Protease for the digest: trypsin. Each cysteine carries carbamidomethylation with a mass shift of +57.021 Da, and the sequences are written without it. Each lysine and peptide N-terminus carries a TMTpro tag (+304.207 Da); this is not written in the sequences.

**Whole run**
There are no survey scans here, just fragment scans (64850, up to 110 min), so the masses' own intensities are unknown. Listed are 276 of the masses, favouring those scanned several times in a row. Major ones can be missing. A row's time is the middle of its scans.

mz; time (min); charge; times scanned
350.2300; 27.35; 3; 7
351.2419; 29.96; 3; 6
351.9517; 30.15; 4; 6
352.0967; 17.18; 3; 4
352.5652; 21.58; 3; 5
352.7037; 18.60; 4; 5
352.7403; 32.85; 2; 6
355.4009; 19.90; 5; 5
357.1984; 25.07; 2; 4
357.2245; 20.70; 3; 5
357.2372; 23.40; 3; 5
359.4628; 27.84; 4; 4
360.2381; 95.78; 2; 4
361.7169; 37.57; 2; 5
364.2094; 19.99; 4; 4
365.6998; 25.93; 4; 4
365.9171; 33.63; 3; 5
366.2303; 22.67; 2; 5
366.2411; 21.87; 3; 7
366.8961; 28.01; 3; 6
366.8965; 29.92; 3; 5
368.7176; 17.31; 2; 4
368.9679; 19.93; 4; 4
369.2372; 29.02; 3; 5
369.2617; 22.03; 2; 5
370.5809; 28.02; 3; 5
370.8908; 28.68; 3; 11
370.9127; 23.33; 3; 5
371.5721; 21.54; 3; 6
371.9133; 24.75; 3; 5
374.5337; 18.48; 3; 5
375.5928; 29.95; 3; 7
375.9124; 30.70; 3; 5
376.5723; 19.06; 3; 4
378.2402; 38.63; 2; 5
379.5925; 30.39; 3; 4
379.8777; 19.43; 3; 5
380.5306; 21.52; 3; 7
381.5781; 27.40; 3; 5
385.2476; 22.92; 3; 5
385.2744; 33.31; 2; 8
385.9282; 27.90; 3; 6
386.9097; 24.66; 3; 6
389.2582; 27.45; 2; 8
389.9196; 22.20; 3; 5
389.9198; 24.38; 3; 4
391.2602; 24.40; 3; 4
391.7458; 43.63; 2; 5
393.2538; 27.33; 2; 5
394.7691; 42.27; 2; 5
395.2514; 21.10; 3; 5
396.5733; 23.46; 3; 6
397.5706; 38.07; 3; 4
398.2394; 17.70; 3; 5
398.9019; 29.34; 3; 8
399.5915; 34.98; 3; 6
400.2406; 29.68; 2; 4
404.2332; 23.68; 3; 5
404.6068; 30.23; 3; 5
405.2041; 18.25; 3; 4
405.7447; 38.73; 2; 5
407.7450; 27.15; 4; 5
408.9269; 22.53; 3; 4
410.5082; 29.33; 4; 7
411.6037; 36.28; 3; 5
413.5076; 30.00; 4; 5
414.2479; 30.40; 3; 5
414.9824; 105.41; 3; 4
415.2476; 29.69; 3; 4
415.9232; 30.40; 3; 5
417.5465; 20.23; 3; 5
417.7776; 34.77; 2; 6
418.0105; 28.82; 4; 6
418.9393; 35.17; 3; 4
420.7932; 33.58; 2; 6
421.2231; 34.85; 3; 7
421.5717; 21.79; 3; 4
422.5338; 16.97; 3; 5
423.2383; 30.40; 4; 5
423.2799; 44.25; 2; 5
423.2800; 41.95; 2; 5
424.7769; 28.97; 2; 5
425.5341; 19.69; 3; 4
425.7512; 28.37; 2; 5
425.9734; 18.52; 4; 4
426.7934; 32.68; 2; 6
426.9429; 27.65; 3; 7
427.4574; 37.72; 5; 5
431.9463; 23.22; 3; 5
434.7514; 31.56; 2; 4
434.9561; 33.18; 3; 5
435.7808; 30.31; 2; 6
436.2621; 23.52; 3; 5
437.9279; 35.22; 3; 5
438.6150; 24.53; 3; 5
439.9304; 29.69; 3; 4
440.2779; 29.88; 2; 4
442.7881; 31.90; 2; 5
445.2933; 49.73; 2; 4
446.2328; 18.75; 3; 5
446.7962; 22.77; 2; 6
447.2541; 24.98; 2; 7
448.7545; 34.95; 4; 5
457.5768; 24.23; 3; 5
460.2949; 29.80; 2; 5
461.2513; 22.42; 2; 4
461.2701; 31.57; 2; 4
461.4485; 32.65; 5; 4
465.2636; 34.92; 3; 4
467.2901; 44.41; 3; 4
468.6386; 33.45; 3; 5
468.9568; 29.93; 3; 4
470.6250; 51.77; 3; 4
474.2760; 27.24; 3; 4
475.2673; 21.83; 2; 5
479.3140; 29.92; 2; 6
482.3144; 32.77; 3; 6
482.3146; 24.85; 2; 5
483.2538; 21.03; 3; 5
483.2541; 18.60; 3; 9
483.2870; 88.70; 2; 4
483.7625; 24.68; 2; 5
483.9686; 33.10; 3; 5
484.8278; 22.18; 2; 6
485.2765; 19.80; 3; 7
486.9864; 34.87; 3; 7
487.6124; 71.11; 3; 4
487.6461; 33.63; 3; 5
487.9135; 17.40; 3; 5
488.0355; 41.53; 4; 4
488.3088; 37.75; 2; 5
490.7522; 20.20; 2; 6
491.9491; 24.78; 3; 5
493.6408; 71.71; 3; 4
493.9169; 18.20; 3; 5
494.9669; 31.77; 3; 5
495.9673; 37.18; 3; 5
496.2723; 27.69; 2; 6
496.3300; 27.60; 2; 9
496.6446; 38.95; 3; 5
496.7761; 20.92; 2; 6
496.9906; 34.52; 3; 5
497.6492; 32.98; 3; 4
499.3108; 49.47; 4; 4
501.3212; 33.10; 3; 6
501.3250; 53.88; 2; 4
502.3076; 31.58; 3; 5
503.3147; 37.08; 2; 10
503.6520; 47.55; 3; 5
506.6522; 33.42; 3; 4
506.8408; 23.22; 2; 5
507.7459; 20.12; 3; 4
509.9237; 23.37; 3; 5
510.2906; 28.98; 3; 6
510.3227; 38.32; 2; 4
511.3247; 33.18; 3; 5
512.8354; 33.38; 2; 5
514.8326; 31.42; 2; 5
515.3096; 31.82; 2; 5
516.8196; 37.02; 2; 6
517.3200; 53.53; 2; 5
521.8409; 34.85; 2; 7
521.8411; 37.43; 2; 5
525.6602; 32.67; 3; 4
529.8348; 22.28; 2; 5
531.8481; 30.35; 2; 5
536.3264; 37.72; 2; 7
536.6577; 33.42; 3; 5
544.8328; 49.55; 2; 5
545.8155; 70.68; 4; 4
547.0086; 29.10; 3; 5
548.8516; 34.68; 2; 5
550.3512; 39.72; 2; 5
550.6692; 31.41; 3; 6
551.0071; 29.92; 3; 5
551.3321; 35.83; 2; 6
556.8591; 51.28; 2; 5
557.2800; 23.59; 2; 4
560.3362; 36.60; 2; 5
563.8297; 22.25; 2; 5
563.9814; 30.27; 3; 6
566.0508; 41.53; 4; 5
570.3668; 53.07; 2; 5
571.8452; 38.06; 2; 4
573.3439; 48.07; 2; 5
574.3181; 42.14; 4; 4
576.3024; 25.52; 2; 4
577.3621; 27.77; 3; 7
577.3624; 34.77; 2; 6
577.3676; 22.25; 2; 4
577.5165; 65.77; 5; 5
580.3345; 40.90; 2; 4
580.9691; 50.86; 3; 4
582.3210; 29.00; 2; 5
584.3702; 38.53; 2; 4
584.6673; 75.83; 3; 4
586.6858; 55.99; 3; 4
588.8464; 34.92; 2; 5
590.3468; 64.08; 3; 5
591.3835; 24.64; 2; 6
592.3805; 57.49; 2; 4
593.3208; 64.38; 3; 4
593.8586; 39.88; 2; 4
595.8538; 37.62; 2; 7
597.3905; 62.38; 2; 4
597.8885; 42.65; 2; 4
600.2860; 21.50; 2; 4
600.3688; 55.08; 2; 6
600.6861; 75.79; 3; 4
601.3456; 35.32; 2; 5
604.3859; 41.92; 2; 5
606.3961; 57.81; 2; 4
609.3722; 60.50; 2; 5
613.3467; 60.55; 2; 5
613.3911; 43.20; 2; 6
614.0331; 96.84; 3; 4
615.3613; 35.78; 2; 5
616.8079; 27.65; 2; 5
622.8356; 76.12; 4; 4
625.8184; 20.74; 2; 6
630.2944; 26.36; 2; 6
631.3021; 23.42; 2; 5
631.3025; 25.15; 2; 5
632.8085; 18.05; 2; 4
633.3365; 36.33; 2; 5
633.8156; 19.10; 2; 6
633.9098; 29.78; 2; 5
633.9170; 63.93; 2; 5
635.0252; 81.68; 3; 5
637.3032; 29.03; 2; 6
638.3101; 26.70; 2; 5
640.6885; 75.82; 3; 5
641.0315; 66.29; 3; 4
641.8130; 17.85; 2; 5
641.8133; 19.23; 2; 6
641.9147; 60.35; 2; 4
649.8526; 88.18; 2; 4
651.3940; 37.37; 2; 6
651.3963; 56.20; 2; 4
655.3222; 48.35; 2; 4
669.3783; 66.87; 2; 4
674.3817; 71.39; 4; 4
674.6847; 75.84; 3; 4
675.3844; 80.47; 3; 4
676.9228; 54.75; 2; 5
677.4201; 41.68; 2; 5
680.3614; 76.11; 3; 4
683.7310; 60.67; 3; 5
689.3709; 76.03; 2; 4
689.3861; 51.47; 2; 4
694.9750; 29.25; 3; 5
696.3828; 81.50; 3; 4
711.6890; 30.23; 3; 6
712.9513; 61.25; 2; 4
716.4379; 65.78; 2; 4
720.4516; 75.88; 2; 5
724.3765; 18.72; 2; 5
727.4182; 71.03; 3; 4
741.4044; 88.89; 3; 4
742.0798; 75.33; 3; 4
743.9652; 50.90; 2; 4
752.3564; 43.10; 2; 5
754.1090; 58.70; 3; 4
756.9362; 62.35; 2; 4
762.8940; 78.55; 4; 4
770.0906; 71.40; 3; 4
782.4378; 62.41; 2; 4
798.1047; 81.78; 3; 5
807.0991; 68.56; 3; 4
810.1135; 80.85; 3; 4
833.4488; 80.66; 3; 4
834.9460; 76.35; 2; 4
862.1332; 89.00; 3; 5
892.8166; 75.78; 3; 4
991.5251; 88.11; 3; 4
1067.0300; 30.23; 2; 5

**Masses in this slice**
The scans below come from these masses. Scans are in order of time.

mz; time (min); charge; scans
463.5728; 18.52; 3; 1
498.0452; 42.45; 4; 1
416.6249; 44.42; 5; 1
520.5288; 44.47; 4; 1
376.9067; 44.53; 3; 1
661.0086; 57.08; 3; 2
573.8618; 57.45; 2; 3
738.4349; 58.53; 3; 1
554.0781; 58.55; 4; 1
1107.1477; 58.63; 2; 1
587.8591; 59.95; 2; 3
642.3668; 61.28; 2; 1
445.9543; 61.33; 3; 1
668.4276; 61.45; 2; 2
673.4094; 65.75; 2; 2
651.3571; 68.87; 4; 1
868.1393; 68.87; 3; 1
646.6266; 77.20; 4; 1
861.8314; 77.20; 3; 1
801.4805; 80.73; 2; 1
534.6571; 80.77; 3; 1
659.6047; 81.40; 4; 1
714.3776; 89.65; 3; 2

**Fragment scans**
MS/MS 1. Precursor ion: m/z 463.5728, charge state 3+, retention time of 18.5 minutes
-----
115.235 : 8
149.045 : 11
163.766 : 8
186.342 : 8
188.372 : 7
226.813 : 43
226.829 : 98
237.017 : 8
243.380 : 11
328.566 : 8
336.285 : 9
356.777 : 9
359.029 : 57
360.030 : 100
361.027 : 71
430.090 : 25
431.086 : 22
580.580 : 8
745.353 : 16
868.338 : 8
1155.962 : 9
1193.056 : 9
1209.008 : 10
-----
Best hit: no peptide assigned

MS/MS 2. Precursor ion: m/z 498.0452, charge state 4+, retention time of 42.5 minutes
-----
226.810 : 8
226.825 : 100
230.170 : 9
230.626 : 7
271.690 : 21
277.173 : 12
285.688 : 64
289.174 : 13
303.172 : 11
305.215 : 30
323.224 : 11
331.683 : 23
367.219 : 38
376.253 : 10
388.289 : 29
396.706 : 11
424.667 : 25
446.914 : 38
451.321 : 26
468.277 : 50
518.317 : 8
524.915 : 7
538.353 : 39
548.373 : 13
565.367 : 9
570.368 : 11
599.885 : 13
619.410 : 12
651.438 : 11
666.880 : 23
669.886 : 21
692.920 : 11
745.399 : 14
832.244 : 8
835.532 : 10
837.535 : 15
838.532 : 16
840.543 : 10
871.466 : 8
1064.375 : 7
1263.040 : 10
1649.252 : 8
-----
Best hit: YHGEKDISK (high)
Fragment matches: 468.277: b1, 538.353: y2, 446.914: b6+++, 305.215: whole tag, 451.321: y1, 331.683: b3++, 599.885: y5++, 692.920: y7++, 303.172: b2++, 651.438: y3

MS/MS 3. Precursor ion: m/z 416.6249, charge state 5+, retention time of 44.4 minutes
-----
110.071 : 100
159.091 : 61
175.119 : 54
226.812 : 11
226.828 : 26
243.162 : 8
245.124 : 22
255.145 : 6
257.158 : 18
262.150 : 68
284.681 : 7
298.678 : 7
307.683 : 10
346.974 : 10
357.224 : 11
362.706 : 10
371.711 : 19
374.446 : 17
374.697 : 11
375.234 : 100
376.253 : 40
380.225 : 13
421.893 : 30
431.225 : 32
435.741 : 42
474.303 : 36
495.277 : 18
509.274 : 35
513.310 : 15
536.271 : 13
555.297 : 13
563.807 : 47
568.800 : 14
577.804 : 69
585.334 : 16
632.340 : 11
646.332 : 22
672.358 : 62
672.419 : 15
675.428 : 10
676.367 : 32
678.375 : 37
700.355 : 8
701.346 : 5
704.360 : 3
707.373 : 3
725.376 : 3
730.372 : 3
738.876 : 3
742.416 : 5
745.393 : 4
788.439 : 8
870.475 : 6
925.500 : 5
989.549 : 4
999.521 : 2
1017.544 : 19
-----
Best hit: AHTQQFHHWQVLSR (high)
Fragment matches: 375.234: y3, 110.071: Imm-H, 577.804: b7++, 262.150: y2, 159.091: Imm-W, 175.119: y1, 435.741: b5++, 376.253: b1, 474.303: y4, 509.274: b6++, 431.225: b8+++, 646.332: b8++, 245.124: y2-NH3, 371.711: b4++, 1017.544: b6, 257.158: b2++, 585.334: y5-NH3, 513.310: b2, 568.800: b7-H2O++, 357.224: y3-H2O, 362.706: b4-H2O++, 307.683: b3++, 788.439: y6, 298.678: b3-H2O++, 870.475: b5, 742.416: b4, 925.500: y7, 989.549: a6, 730.372: b9-H2O++

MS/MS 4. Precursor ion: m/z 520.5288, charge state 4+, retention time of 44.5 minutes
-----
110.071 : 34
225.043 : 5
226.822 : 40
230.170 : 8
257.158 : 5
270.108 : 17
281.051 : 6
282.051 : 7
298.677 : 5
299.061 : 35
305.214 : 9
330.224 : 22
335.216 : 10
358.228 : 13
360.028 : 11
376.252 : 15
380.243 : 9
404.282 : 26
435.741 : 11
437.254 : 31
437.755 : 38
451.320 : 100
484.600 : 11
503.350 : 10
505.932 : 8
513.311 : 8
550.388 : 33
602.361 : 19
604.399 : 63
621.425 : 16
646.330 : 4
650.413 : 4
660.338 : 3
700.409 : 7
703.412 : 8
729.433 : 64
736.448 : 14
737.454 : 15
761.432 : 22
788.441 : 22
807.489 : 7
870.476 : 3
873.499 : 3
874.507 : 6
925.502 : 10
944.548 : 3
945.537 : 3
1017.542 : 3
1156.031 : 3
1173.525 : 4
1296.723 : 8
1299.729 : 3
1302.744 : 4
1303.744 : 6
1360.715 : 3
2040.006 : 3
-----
Same neutral mass as scan 3, in a different charge state and at about the same time. Shared peaks include that scan's b2, b2++, b5, b5++, b6, b8++, y6 and y7.
Best hit: AHTQQFHHWQVLSR (high)
Fragment matches: 110.071: Imm-H, 788.441: y6, 602.361: y5, 376.252: b1, 435.741: b5++, 925.502: y7, 305.214: whole tag, 513.311: b2, 257.158: b2++, 298.677: b3-H2O++, 646.330: b8++, 660.338: y10-H2O++, 870.476: b5, 1017.542: b6

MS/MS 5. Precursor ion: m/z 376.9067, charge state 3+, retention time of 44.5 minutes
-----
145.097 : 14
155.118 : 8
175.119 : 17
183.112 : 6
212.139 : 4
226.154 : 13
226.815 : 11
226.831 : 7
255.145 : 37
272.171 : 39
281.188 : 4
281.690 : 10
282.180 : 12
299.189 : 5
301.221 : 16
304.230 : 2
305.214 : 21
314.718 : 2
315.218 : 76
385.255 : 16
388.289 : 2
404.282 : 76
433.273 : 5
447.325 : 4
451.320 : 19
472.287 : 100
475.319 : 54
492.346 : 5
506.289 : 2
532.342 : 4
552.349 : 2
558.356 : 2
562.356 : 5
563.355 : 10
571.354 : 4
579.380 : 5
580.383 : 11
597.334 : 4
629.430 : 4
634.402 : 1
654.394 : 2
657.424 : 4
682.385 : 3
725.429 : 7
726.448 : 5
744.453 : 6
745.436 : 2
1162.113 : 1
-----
Best hit: VAT[Dehydrated]VSLPR (fairly high)
Fragment matches: 472.287: y4, 404.282: b1, 475.319: b2, 272.171: y2, 255.145: y2-NH3, 305.214: whole tag, 175.119: y1, 385.255: y3, 155.118: int. T[Dehydrated]V-CO, 725.429: y7, 183.112: int. T[Dehydrated]V, 744.453: b5, 726.448: b5-H2O, 629.430: a4, 571.354: y5, 447.325: a2, 657.424: b4, 558.356: b3, 654.394: y6

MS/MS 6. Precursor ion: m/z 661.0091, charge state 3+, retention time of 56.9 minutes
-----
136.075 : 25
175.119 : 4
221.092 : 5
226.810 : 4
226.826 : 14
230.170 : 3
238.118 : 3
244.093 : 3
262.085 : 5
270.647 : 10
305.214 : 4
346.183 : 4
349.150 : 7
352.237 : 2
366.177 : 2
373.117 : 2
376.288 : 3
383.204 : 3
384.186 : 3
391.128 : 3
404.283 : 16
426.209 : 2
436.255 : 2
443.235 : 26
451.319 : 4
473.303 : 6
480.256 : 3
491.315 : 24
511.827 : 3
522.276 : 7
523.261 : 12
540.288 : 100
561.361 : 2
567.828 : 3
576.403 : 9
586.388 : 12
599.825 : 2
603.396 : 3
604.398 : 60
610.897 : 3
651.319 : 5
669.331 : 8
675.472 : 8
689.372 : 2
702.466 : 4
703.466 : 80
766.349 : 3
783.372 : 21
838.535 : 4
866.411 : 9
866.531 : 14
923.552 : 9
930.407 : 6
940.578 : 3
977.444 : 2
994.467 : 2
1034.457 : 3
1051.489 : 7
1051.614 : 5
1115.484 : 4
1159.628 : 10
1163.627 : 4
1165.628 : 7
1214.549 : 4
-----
Best hit: VSLVYGQM[Oxidation]NEPPGNR (high)
Fragment matches: 540.288: y5, 703.466: b4, 604.398: b3, 443.235: y4, 136.075: Imm-Y, 491.315: b2, 783.372: y7, 404.283: b1, 866.531: b5, 523.261: y5-NH3, 586.388: b3-H2O, 270.647: y5++, 923.552: b6, 866.411: y8-CH4SO, 576.403: a3, 669.331: y6, 675.472: a4, 1051.489: y10-CH4SO, 349.150: int. YGQ, 930.407: y8, 473.303: b2-H2O, 262.085: int. M[Oxidation]N, 1051.614: b7, 651.319: y6-H2O, 221.092: int. YG, 346.183: y3, 1115.484: y10, 1214.549: y11-CH4SO, 838.535: a5, 175.119: y1, 305.214: whole tag, 766.349: y7-NH3, 376.288: a1, 244.093: int. NE, 391.128: int. M[Oxidation]NE, 994.467: y9-CH4SO, 373.117: int. M[Oxidation]NE-H2O, 426.209: y4-NH3, 366.177: int. PPGN

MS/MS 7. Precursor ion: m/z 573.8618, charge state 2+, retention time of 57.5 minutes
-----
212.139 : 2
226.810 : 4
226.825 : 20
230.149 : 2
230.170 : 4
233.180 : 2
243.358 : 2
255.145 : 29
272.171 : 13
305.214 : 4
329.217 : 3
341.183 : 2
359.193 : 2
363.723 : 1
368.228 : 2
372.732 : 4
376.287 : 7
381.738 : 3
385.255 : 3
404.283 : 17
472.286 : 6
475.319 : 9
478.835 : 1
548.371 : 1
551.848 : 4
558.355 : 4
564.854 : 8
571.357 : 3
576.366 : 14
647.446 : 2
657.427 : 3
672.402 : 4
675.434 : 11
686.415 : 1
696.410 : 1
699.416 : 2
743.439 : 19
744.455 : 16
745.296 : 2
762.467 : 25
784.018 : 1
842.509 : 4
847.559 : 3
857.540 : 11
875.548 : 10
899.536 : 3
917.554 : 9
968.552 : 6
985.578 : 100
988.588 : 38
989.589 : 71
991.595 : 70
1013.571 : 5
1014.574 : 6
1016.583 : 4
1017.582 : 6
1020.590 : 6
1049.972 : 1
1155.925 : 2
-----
Against scan 5, the neutral mass is about 18.01 Da heavier. Recurring here: scan 5's b1, b2, y2, y3, y4 and y5. Moved by the same mass: that scan's b3 to 576.366, b4 to 675.434, b5 to 762.467, y6 to 672.402, y7 to 743.439.
Best hit: VATVSLPR (high)
Fragment matches: 255.145: y2-NH3, 762.467: b5, 743.439: y7, 404.283: b1, 744.455: b5-H2O, 576.366: b3, 272.171: y2, 857.540: b6-H2O, 675.434: b4, 875.548: b6, 475.319: b2, 564.854: prec-H2O++, 376.287: a1, 472.286: y4, 305.214: whole tag, 558.355: b3-H2O, 672.402: y6, 385.255: y3, 847.559: a6, 571.357: y5, 657.427: b4-H2O, 368.228: y3-NH3, 359.193: int. ATVS, 548.371: a3

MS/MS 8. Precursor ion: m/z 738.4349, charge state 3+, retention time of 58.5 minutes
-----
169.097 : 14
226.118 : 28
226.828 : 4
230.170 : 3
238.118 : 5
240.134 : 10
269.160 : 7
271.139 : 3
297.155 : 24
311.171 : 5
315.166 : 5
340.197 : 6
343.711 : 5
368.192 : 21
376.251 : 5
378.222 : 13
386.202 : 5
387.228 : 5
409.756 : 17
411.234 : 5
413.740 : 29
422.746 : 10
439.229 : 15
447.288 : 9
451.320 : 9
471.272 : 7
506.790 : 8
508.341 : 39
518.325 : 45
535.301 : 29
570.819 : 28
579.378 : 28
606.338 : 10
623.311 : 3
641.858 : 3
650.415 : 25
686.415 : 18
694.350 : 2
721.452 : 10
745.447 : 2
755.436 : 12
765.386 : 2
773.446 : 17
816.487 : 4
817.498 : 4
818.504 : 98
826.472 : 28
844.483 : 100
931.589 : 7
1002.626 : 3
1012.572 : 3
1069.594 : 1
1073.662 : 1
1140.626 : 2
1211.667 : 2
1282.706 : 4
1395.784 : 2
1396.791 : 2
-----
Best hit: AAAPASAPAGAAALPAAAGK (high)
Fragment matches: 844.483: b7, 818.504: y6, 518.325: b3, 508.341: y2, 826.472: b7-H2O, 579.378: y3, 226.118: int. PAG, 650.415: y4, 297.155: int. APAG, 368.192: int. PAGAA, 686.415: b5, 409.756: y6++, 773.446: b6, 439.229: int. PAGAAA, 169.097: int. AP, 755.436: b6-H2O, 240.134: int. AAP, 721.452: y5, 451.320: y1, 447.288: b2, 931.589: y7, 376.251: b1, 311.171: int. AAPA, 1282.706: b13, 816.487: a7, 1012.572: b9, 1002.626: y8, 271.139: int. AGAA, 1211.667: b12, 1396.791: b14 isotope, 745.447: a6, 1395.784: b14, 1140.626: b11, 1069.594: b10, 1073.662: y9

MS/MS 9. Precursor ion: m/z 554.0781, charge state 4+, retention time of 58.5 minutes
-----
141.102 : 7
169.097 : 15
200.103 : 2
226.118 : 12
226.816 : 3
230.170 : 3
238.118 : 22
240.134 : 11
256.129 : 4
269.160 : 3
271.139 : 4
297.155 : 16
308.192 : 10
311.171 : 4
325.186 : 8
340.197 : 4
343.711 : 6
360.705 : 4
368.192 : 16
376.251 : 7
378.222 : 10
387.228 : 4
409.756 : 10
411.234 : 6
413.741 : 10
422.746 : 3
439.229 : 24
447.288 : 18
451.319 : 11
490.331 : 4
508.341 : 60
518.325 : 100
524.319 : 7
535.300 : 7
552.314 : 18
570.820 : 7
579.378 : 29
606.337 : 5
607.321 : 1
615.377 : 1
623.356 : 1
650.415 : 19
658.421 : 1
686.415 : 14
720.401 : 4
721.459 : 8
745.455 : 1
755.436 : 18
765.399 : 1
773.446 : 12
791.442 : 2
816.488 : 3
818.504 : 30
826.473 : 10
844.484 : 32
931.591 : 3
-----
Same neutral mass as scan 8, in a different charge state and at about the same time. The peaks in common include that scan's y1, y2, y3, y4, y5, y6, y6++ and y7.
Best hit: AAAPASAPAGAAALPAAAGK (high)
Fragment matches: 518.325: b3, 508.341: y2, 844.484: b7, 818.504: y6, 579.378: y3, 439.229: int. PAGAAA, 238.118: int. PAS-H2O, 650.415: y4, 447.288: b2, 755.436: b6-H2O, 368.192: int. PAGAA, 297.155: int. APAG, 169.097: int. AP, 686.415: b5, 773.446: b6, 226.118: int. PAG, 240.134: int. AAP, 451.319: y1, 826.473: b7-H2O, 409.756: y6++, 721.459: y5, 141.102: int. AP-CO, 376.251: b1, 271.139: int. AGAA, 311.171: int. AAPA, 490.331: a3, 256.129: int. PAS, 816.488: a7, 931.591: y7, 200.103: int. AGA, 791.442: y16-NH3++, 615.377: b4, 745.455: a6, 658.421: a5

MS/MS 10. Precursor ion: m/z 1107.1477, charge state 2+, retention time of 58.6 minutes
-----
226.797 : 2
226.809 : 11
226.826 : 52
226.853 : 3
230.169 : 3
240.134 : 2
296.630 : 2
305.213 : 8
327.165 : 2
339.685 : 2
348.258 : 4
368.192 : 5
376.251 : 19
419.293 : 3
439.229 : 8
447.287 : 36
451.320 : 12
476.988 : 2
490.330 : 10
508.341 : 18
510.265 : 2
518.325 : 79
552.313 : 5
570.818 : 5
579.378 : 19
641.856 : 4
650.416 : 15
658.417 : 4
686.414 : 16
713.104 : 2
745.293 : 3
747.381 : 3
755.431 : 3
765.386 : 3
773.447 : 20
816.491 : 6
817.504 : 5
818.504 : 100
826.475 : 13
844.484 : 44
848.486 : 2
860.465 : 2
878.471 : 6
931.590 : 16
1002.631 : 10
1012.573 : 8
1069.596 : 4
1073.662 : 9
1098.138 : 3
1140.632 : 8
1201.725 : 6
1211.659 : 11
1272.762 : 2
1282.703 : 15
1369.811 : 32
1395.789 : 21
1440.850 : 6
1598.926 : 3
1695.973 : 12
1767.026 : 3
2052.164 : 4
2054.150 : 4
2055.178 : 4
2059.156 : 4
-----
The same neutral mass as scan 8, in a different charge state and at about the same time. The peaks in common include scan 8's y1, y2, y3, y4, y6, y7, y8 and y9.
Best hit: AAAPASAPAGAAALPAAAGK (high)
Fragment matches: 818.504: y6, 518.325: b3, 844.484: b7, 447.287: b2, 1369.811: y13, 1395.789: b14, 773.447: b6, 579.378: y3, 376.251: b1, 508.341: y2, 931.590: y7, 686.414: b5, 650.416: y4, 1282.703: b13, 826.475: b7-H2O, 451.320: y1, 1695.973: y17, 1211.659: b12, 490.330: a3, 1002.631: y8, 1073.662: y9, 1012.573: b9, 1140.632: b11, 439.229: int. PAGAAA, 305.213: whole tag, 1440.850: y14, 816.491: a7, 1201.725: y11, 368.192: int. PAGAA, 1069.596: b10, 658.417: a5, 348.258: a1, 419.293: a2, 755.431: b6-H2O, 1098.138: prec-H2O++, 1598.926: y16, 240.134: int. AAP, 848.486: y17++, 1272.762: y12, 327.165: int. APAS

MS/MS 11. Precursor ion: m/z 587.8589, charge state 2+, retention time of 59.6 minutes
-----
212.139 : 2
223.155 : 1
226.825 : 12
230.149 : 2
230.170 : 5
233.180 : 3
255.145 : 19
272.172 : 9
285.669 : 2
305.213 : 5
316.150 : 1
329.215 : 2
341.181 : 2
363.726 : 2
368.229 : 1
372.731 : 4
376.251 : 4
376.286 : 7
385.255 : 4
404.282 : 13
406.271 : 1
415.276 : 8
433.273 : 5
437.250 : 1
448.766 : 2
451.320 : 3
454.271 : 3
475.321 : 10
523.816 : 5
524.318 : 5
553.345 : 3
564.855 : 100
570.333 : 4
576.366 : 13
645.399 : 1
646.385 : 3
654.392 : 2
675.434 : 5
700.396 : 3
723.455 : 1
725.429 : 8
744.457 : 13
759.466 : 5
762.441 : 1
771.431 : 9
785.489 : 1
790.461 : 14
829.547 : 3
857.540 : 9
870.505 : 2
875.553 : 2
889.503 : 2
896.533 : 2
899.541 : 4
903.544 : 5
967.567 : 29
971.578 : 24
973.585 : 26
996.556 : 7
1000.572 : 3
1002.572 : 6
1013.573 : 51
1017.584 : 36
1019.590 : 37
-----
Compared with scan 7, this peptide measures about 27.99 Da heavier. Shared peaks include scan 7's b1, b2, b3, b4, y2 and y3. Shifted by that mass: that scan's b5 to 790.461, b6 to 903.544, y6 to 700.396, y7 to 771.431.
Best hit: VATVS[Formyl]LPR (fairly high)
Fragment matches: 255.145: y2-NH3, 790.461: b5, 576.366: b3, 404.282: b1, 475.321: b2, 771.431: y7, 272.172: y2, 376.286: a1, 305.213: whole tag, 675.434: b4, 903.544: b6, 385.255: y3, 700.396: y6, 875.553: a6, 368.229: y3-NH3

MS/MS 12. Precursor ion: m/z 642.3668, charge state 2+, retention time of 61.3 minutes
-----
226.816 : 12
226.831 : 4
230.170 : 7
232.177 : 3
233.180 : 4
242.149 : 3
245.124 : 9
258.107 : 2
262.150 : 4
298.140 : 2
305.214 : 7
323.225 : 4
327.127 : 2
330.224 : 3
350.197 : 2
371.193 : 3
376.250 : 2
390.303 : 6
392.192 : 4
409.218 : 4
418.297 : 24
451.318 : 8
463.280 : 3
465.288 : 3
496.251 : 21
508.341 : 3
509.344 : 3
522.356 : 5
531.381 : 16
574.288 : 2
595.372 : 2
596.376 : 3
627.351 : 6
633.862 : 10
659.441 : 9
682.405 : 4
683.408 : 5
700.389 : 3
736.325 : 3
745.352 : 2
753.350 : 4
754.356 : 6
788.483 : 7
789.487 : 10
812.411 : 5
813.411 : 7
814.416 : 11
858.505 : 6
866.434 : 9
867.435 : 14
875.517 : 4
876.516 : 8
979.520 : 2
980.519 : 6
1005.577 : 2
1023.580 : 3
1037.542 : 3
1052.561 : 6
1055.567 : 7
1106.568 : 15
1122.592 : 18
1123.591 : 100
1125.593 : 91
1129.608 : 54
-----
Best hit: LIQESFSR (medium); alternatively LLQESFSR (very low)
The sequence fits with Ile and with Leu.
Fragment matches (best match): 418.297: b1, 496.251: y4, 531.381: b2, 866.434: y7, 659.441: b3, 245.124: y2-NH3, 305.214: whole tag, 788.483: b4, 390.303: a1, 753.350: y6, 392.192: y3-NH3, 262.150: y2, 875.517: b5, 409.218: y3, 371.193: int. IQE, 736.325: y6-NH3

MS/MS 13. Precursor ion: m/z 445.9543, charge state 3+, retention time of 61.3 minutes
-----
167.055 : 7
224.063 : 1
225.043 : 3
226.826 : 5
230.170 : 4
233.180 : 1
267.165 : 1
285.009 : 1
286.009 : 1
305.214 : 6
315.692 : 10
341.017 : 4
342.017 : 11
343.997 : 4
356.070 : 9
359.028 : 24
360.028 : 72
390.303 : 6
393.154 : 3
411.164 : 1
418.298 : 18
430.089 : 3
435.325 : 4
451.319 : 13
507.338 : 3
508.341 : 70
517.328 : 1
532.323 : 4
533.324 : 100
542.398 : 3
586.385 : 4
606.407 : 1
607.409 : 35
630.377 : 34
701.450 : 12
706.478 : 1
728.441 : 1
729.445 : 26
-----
Best hit: LDPVVGK (high)
Fragment matches: 533.324: b2, 508.341: y2, 607.409: y3, 630.377: b3, 729.445: b4, 418.298: b1, 451.319: y1, 701.450: a4, 390.303: a1, 305.214: whole tag, 706.478: y4

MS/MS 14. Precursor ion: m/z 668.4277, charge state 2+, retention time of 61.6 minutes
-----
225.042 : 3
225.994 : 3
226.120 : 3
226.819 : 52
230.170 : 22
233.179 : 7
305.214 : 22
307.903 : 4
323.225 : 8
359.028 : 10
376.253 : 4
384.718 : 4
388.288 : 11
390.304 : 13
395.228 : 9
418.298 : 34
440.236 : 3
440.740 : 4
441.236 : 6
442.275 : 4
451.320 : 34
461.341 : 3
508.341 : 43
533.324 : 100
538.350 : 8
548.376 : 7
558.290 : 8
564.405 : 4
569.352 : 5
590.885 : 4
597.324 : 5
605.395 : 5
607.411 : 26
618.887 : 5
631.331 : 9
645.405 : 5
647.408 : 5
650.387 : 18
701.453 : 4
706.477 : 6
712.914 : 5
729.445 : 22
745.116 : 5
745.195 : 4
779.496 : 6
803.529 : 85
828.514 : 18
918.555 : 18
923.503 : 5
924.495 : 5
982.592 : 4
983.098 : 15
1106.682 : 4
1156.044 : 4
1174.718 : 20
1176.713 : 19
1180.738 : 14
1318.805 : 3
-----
Same neutral mass as scan 13, at another charge and at about the same time. Shared peaks include scan 13's b1, b2, b4, y1, y2, y3 and y4.
Best hit: LDPVVGK (high)
Fragment matches: 533.324: b2, 803.529: y5, 508.341: y2, 451.320: y1, 418.298: b1, 607.411: y3, 729.445: b4, 305.214: whole tag, 828.514: b5, 918.555: y6, 390.304: a1, 706.477: y4, 701.453: a4

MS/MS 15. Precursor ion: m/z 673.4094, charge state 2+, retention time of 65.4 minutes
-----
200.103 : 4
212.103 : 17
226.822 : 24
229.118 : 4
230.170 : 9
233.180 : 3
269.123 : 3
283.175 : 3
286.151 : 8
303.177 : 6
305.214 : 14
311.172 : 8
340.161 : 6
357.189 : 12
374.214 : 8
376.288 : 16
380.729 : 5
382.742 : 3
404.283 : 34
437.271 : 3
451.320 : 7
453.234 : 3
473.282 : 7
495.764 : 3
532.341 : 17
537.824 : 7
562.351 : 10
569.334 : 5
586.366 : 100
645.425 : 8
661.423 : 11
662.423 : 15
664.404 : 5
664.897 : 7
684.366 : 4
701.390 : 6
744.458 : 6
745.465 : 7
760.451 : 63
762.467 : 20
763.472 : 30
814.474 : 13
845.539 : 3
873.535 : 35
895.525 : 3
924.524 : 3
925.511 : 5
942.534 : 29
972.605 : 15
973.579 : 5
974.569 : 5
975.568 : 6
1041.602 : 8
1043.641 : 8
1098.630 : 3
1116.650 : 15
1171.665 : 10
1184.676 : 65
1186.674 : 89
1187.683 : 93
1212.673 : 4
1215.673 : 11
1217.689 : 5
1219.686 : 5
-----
Best hit: VQLDLVAQR (high)
Fragment matches: 586.366: y5, 760.451: b4, 873.535: b5, 404.283: b1, 942.534: y8, 532.341: b2, 376.288: a1, 972.605: b6, 305.214: whole tag, 814.474: y7, 357.189: y3-NH3, 645.425: b3, 1043.641: b7, 286.151: y2-NH3, 374.214: y3, 664.897: prec-NH3++, 473.282: y4, 701.390: y6, 303.177: y2, 925.511: y8-NH3, 664.404: prec-H2O++, 684.366: y6-NH3, 229.118: int. LD, 200.103: int. AQ, 845.539: a5, 924.524: y8-H2O

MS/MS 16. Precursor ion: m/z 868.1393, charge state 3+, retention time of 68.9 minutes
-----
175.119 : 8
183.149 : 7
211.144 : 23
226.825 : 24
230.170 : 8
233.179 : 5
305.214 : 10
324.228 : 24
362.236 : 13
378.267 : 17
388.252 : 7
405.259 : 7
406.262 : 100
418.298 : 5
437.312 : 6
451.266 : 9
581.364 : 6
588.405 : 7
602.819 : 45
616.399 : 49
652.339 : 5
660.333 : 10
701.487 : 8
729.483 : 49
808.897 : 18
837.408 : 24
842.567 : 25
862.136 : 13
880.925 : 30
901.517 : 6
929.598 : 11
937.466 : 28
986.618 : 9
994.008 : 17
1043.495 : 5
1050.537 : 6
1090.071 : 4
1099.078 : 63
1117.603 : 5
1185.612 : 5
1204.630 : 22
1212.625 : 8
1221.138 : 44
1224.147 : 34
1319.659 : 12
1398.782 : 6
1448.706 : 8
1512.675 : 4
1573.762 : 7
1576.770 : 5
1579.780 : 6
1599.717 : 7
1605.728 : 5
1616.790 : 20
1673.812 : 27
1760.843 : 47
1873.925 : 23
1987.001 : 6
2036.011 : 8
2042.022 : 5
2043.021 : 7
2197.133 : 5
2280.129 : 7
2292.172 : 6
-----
Best hit: TPLIISGPAEDSSEMYKR (high)
Fragment matches: 406.262: b1, 1099.078: y17++, 616.399: b3, 729.483: b4, 1760.843: y13, 602.819: y7++, 880.925: y13++, 937.466: y14++, 1673.812: y12, 842.567: b5, 324.228: int. PLI, 837.408: y12++, 1873.925: y14, 211.144: int. PL, 1204.630: y7, 1616.790: y11, 808.897: y11++, 994.008: y15++, 378.267: a1, 862.136: prec-H2O+++, 1319.659: y8, 929.598: b6, 305.214: whole tag, 660.333: y8++, 986.618: b7, 451.266: y4++, 701.487: a4, 1448.706: y9, 175.119: y1, 588.405: a3, 183.149: int. PL-CO, 437.312: int. PLII, 1987.001: y15, 1398.782: b11, 901.517: y4, 581.364: int. PLIISG, 1117.603: y6, 2197.133: y17, 1090.071: y17-H2O++

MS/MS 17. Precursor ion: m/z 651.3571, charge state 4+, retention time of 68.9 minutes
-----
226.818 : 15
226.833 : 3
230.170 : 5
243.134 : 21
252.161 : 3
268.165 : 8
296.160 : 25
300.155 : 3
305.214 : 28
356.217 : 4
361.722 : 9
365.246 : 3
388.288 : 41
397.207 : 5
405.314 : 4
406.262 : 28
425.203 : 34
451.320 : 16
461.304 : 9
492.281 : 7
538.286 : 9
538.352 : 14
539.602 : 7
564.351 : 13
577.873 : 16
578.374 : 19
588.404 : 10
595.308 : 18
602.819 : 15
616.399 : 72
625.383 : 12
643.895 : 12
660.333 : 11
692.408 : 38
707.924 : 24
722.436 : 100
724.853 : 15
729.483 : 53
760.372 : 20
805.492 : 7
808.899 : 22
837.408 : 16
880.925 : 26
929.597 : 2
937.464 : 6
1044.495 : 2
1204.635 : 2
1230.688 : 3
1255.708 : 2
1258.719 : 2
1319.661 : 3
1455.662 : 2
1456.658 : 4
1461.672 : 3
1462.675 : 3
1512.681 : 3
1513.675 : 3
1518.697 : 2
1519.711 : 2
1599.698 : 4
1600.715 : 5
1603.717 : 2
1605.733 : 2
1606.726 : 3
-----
Same neutral mass as scan 16, at another charge and at about the same time. The peaks in common include scan 16's y7, y7++, y8, y8++, y11++, y12++, y13++ and y14++.
Best hit: TPLIISGPAEDSSEMYKR (high)
Fragment matches: 616.399: b3, 729.483: b4, 406.262: b1, 305.214: whole tag, 880.925: y13++, 808.899: y11++, 760.372: y10++, 837.408: y12++, 602.819: y7++, 724.853: y9++, 660.333: y8++, 588.404: a3, 539.602: y11+++, 937.464: y14++, 1319.661: y8, 1204.635: y7, 929.597: b6

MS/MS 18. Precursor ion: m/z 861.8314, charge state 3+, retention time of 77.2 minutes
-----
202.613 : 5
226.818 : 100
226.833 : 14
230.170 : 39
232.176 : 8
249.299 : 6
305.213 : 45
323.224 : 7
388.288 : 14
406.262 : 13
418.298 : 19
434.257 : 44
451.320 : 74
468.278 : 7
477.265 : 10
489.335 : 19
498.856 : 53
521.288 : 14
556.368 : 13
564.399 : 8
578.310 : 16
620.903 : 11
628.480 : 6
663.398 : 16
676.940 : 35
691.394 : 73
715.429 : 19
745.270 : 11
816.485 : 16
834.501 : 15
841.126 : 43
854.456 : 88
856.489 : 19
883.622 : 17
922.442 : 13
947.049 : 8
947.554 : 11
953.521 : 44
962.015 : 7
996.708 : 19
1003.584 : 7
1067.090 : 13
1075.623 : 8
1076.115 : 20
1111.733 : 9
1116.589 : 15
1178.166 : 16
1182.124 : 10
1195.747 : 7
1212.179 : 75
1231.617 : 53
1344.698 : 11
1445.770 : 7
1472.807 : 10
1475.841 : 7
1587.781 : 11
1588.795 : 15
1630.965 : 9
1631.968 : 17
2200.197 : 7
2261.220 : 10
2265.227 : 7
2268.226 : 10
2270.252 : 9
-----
Best hit: ESGLYVYDIQDLKK (high)
Fragment matches: 854.456: b5, 451.320: y1, 691.394: b4, 498.856: y3++, 1231.617: b8, 305.213: whole tag, 434.257: b1, 953.521: b6, 676.940: y6++, 996.708: y3, 883.622: y2, 1631.968: y8 isotope, 663.398: a4, 578.310: b3, 1588.795: b11 isotope, 1116.589: b7, 521.288: b2, 556.368: y4++, 406.262: a1, 1067.090: b13++, 947.554: y10++ isotope, 1587.781: b11, 1344.698: b9, 1111.733: y4, 1630.965: y8, 1075.623: y13++, 947.049: y10++, 1003.584: y11++

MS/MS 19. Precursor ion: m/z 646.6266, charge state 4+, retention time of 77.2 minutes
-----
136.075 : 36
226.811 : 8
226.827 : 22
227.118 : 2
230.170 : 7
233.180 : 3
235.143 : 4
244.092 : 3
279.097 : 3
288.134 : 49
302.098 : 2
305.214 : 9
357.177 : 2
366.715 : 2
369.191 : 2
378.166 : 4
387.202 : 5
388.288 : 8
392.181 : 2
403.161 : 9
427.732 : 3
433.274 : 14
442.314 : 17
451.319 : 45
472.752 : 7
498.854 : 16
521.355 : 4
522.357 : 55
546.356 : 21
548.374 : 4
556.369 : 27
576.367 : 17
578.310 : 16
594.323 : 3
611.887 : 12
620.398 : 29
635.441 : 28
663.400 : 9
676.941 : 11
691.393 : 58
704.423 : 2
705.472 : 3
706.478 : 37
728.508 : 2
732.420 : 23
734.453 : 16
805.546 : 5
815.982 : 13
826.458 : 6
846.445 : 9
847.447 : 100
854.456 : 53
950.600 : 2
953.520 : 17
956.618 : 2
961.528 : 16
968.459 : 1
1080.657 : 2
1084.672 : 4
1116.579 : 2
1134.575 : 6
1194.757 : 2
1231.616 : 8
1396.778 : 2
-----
Same neutral mass as scan 18, at another charge and at about the same time. Shared peaks include scan 18's b5, b6, b7, b8, y1, y3++, y4++ and y6++.
Best hit: ESGLYVYDIQDLKK (high)
Fragment matches: 691.393: b4, 854.456: b5, 451.319: y1, 136.075: Imm-Y, 620.398: y5++, 556.369: y4++, 442.314: y2++, 953.520: b6, 578.310: b3, 498.854: y3++, 734.453: y7++, 815.982: y8++, 611.887: y5-NH3++, 676.941: y6++, 305.214: whole tag, 663.400: a4, 1231.616: b8, 826.458: a5, 378.166: int. VYD, 279.097: int. YD, 244.092: int. QD, 357.177: int. DIQ, 392.181: int. YDI, 1116.579: b7

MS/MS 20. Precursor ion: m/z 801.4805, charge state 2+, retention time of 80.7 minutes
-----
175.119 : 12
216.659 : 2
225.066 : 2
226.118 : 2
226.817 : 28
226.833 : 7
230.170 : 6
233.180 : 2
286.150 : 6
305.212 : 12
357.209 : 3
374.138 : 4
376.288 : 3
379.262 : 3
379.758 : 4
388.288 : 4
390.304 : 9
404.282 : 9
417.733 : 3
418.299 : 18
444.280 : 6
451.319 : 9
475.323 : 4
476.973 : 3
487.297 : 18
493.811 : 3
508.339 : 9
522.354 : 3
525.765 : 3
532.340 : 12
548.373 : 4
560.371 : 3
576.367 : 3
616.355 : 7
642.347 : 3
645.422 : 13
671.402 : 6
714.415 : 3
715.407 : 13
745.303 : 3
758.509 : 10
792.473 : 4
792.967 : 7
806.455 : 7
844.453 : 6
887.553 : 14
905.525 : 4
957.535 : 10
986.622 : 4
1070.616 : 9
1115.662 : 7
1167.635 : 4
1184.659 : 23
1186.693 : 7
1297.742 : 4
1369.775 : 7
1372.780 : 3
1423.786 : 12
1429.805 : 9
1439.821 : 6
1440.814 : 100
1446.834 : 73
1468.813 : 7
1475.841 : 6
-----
Best hit: LNLIEVEAIQR (high)
Fragment matches: 1184.659: y10, 487.297: y4, 418.299: b1, 887.553: b5, 645.422: b3, 715.407: y6, 305.212: whole tag, 175.119: y1, 532.340: b2, 758.509: b4, 957.535: y8, 1070.616: y9, 390.304: a1, 1115.662: b7, 792.967: prec-NH3++, 1186.693: b8, 844.453: y7, 286.150: y2-NH3, 792.473: prec-H2O++, 986.622: b6, 1167.635: y10-NH3

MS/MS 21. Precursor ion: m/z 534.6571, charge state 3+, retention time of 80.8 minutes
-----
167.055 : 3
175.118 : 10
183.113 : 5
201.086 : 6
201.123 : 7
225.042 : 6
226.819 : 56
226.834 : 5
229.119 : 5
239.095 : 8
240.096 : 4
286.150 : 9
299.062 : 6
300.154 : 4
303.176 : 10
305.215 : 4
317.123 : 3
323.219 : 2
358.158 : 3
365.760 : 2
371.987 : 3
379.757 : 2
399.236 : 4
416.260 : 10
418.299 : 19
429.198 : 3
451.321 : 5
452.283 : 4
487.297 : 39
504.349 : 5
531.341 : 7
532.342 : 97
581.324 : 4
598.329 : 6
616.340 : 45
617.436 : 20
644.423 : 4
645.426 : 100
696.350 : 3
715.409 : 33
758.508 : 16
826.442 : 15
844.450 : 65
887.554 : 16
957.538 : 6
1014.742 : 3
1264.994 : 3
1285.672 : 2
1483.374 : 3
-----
The same neutral mass as scan 20, at another charge and at about the same time. Recurring here: scan 20's b3, b4, b5, y1, y4, y6, y7 and y8.
Best hit: LNLIEVEAIQR (high)
Fragment matches: 645.426: b3, 532.342: b2, 844.450: y7, 616.340: y5, 487.297: y4, 715.409: y6, 418.299: b1, 887.554: b5, 758.508: b4, 826.442: y7-H2O, 175.118: y1, 416.260: y3, 303.176: y2, 286.150: y2-NH3, 201.123: int. EV-CO, 598.329: y5-H2O, 957.538: y8, 201.086: int. EA, 504.349: a2, 229.119: int. EV, 300.154: int. VEA, 305.215: whole tag, 399.236: y3-NH3, 358.158: int. EVE, 429.198: int. EVEA

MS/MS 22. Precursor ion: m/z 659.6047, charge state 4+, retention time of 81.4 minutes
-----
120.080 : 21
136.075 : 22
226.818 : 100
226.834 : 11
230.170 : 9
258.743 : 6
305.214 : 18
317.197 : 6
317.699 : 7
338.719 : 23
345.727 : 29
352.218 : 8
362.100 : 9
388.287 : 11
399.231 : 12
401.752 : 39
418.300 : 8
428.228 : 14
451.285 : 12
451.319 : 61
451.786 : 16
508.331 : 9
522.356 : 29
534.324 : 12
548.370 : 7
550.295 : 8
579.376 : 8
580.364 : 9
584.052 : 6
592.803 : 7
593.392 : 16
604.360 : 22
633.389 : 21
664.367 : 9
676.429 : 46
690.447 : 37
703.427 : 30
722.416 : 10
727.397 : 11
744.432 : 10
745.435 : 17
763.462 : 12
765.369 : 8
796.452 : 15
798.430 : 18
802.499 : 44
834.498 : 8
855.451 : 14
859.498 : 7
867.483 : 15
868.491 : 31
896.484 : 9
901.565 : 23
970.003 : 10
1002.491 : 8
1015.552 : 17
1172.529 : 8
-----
Best hit: YSTAAGM[Oxidation]SIGIDDMVIPAAK (medium); alternatively YSTAAGMSIGIDDM[Oxidation]VIPAAK (very low)
The fragments leave the site open.
Fragment matches (best match): 451.319: y1, 690.447: y4, 522.356: y2, 345.727: y4++, 136.075: Imm-Y, 305.214: whole tag, 798.430: b5, 593.392: y3, 855.451: b6, 727.397: b4, 362.100: int. DDM, 1002.491: b7
Further peaks fit a co-eluting peptide: ALDVVVLEASPQK (3+), giving 579.376: y2, 604.360: b3, 676.429: y3, 703.427: b4, 763.462: y4, 802.499: b5, 834.498: y5, 901.565: b6

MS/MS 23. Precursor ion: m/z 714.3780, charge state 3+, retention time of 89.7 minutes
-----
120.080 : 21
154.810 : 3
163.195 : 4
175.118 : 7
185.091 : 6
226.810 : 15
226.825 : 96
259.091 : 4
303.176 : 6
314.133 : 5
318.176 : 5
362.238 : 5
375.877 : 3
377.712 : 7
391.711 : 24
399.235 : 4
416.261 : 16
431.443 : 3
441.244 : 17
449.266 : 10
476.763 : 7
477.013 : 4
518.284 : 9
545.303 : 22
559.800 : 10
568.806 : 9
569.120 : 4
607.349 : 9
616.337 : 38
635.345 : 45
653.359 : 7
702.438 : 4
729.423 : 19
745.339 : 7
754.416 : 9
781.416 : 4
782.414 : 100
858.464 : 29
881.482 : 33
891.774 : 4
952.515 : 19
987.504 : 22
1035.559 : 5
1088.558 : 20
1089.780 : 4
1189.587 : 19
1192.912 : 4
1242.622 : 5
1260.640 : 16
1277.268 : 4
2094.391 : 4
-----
Best hit: GSWFVATTEELAELQR (high)
Fragment matches: 782.414: b4, 635.345: b3, 616.337: y5, 881.482: b5, 858.464: y7, 545.303: y4, 987.504: y8, 120.080: Imm-F, 1088.558: y9, 729.423: y6, 952.515: b6, 416.261: y3, 1260.640: y11, 449.266: b2, 754.416: a4, 607.349: a3, 175.118: y1, 303.176: y2, 1242.622: y11-H2O, 362.238: b1, 1035.559: b7-H2O, 259.091: int. EE, 399.235: y3-NH3

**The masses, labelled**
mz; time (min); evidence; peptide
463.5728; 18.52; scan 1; no label
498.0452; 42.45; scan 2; YHGEKDISK
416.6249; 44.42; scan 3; AHTQQFHHWQVLSR
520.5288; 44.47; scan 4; AHTQQFHHWQVLSR
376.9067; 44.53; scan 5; VAT[Dehydrated]VSLPR
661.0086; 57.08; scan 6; VSLVYGQM[Oxidation]NEPPGNR
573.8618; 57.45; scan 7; VATVSLPR
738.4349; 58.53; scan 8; AAAPASAPAGAAALPAAAGK
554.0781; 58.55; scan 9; AAAPASAPAGAAALPAAAGK
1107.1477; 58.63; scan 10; AAAPASAPAGAAALPAAAGK
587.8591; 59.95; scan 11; VATVS[Formyl]LPR
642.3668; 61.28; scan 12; LIQESFSR (I or L uncertain)
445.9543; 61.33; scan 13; LDPVVGK
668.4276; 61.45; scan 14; LDPVVGK
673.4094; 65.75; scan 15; VQLDLVAQR
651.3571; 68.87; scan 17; TPLIISGPAEDSSEMYKR
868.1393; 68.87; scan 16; TPLIISGPAEDSSEMYKR
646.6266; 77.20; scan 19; ESGLYVYDIQDLKK
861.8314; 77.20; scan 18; ESGLYVYDIQDLKK
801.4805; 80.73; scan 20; LNLIEVEAIQR
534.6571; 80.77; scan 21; LNLIEVEAIQR
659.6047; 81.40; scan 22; YSTAAGM[Oxidation]SIGIDDMVIPAAK (site uncertain)
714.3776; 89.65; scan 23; GSWFVATTEELAELQR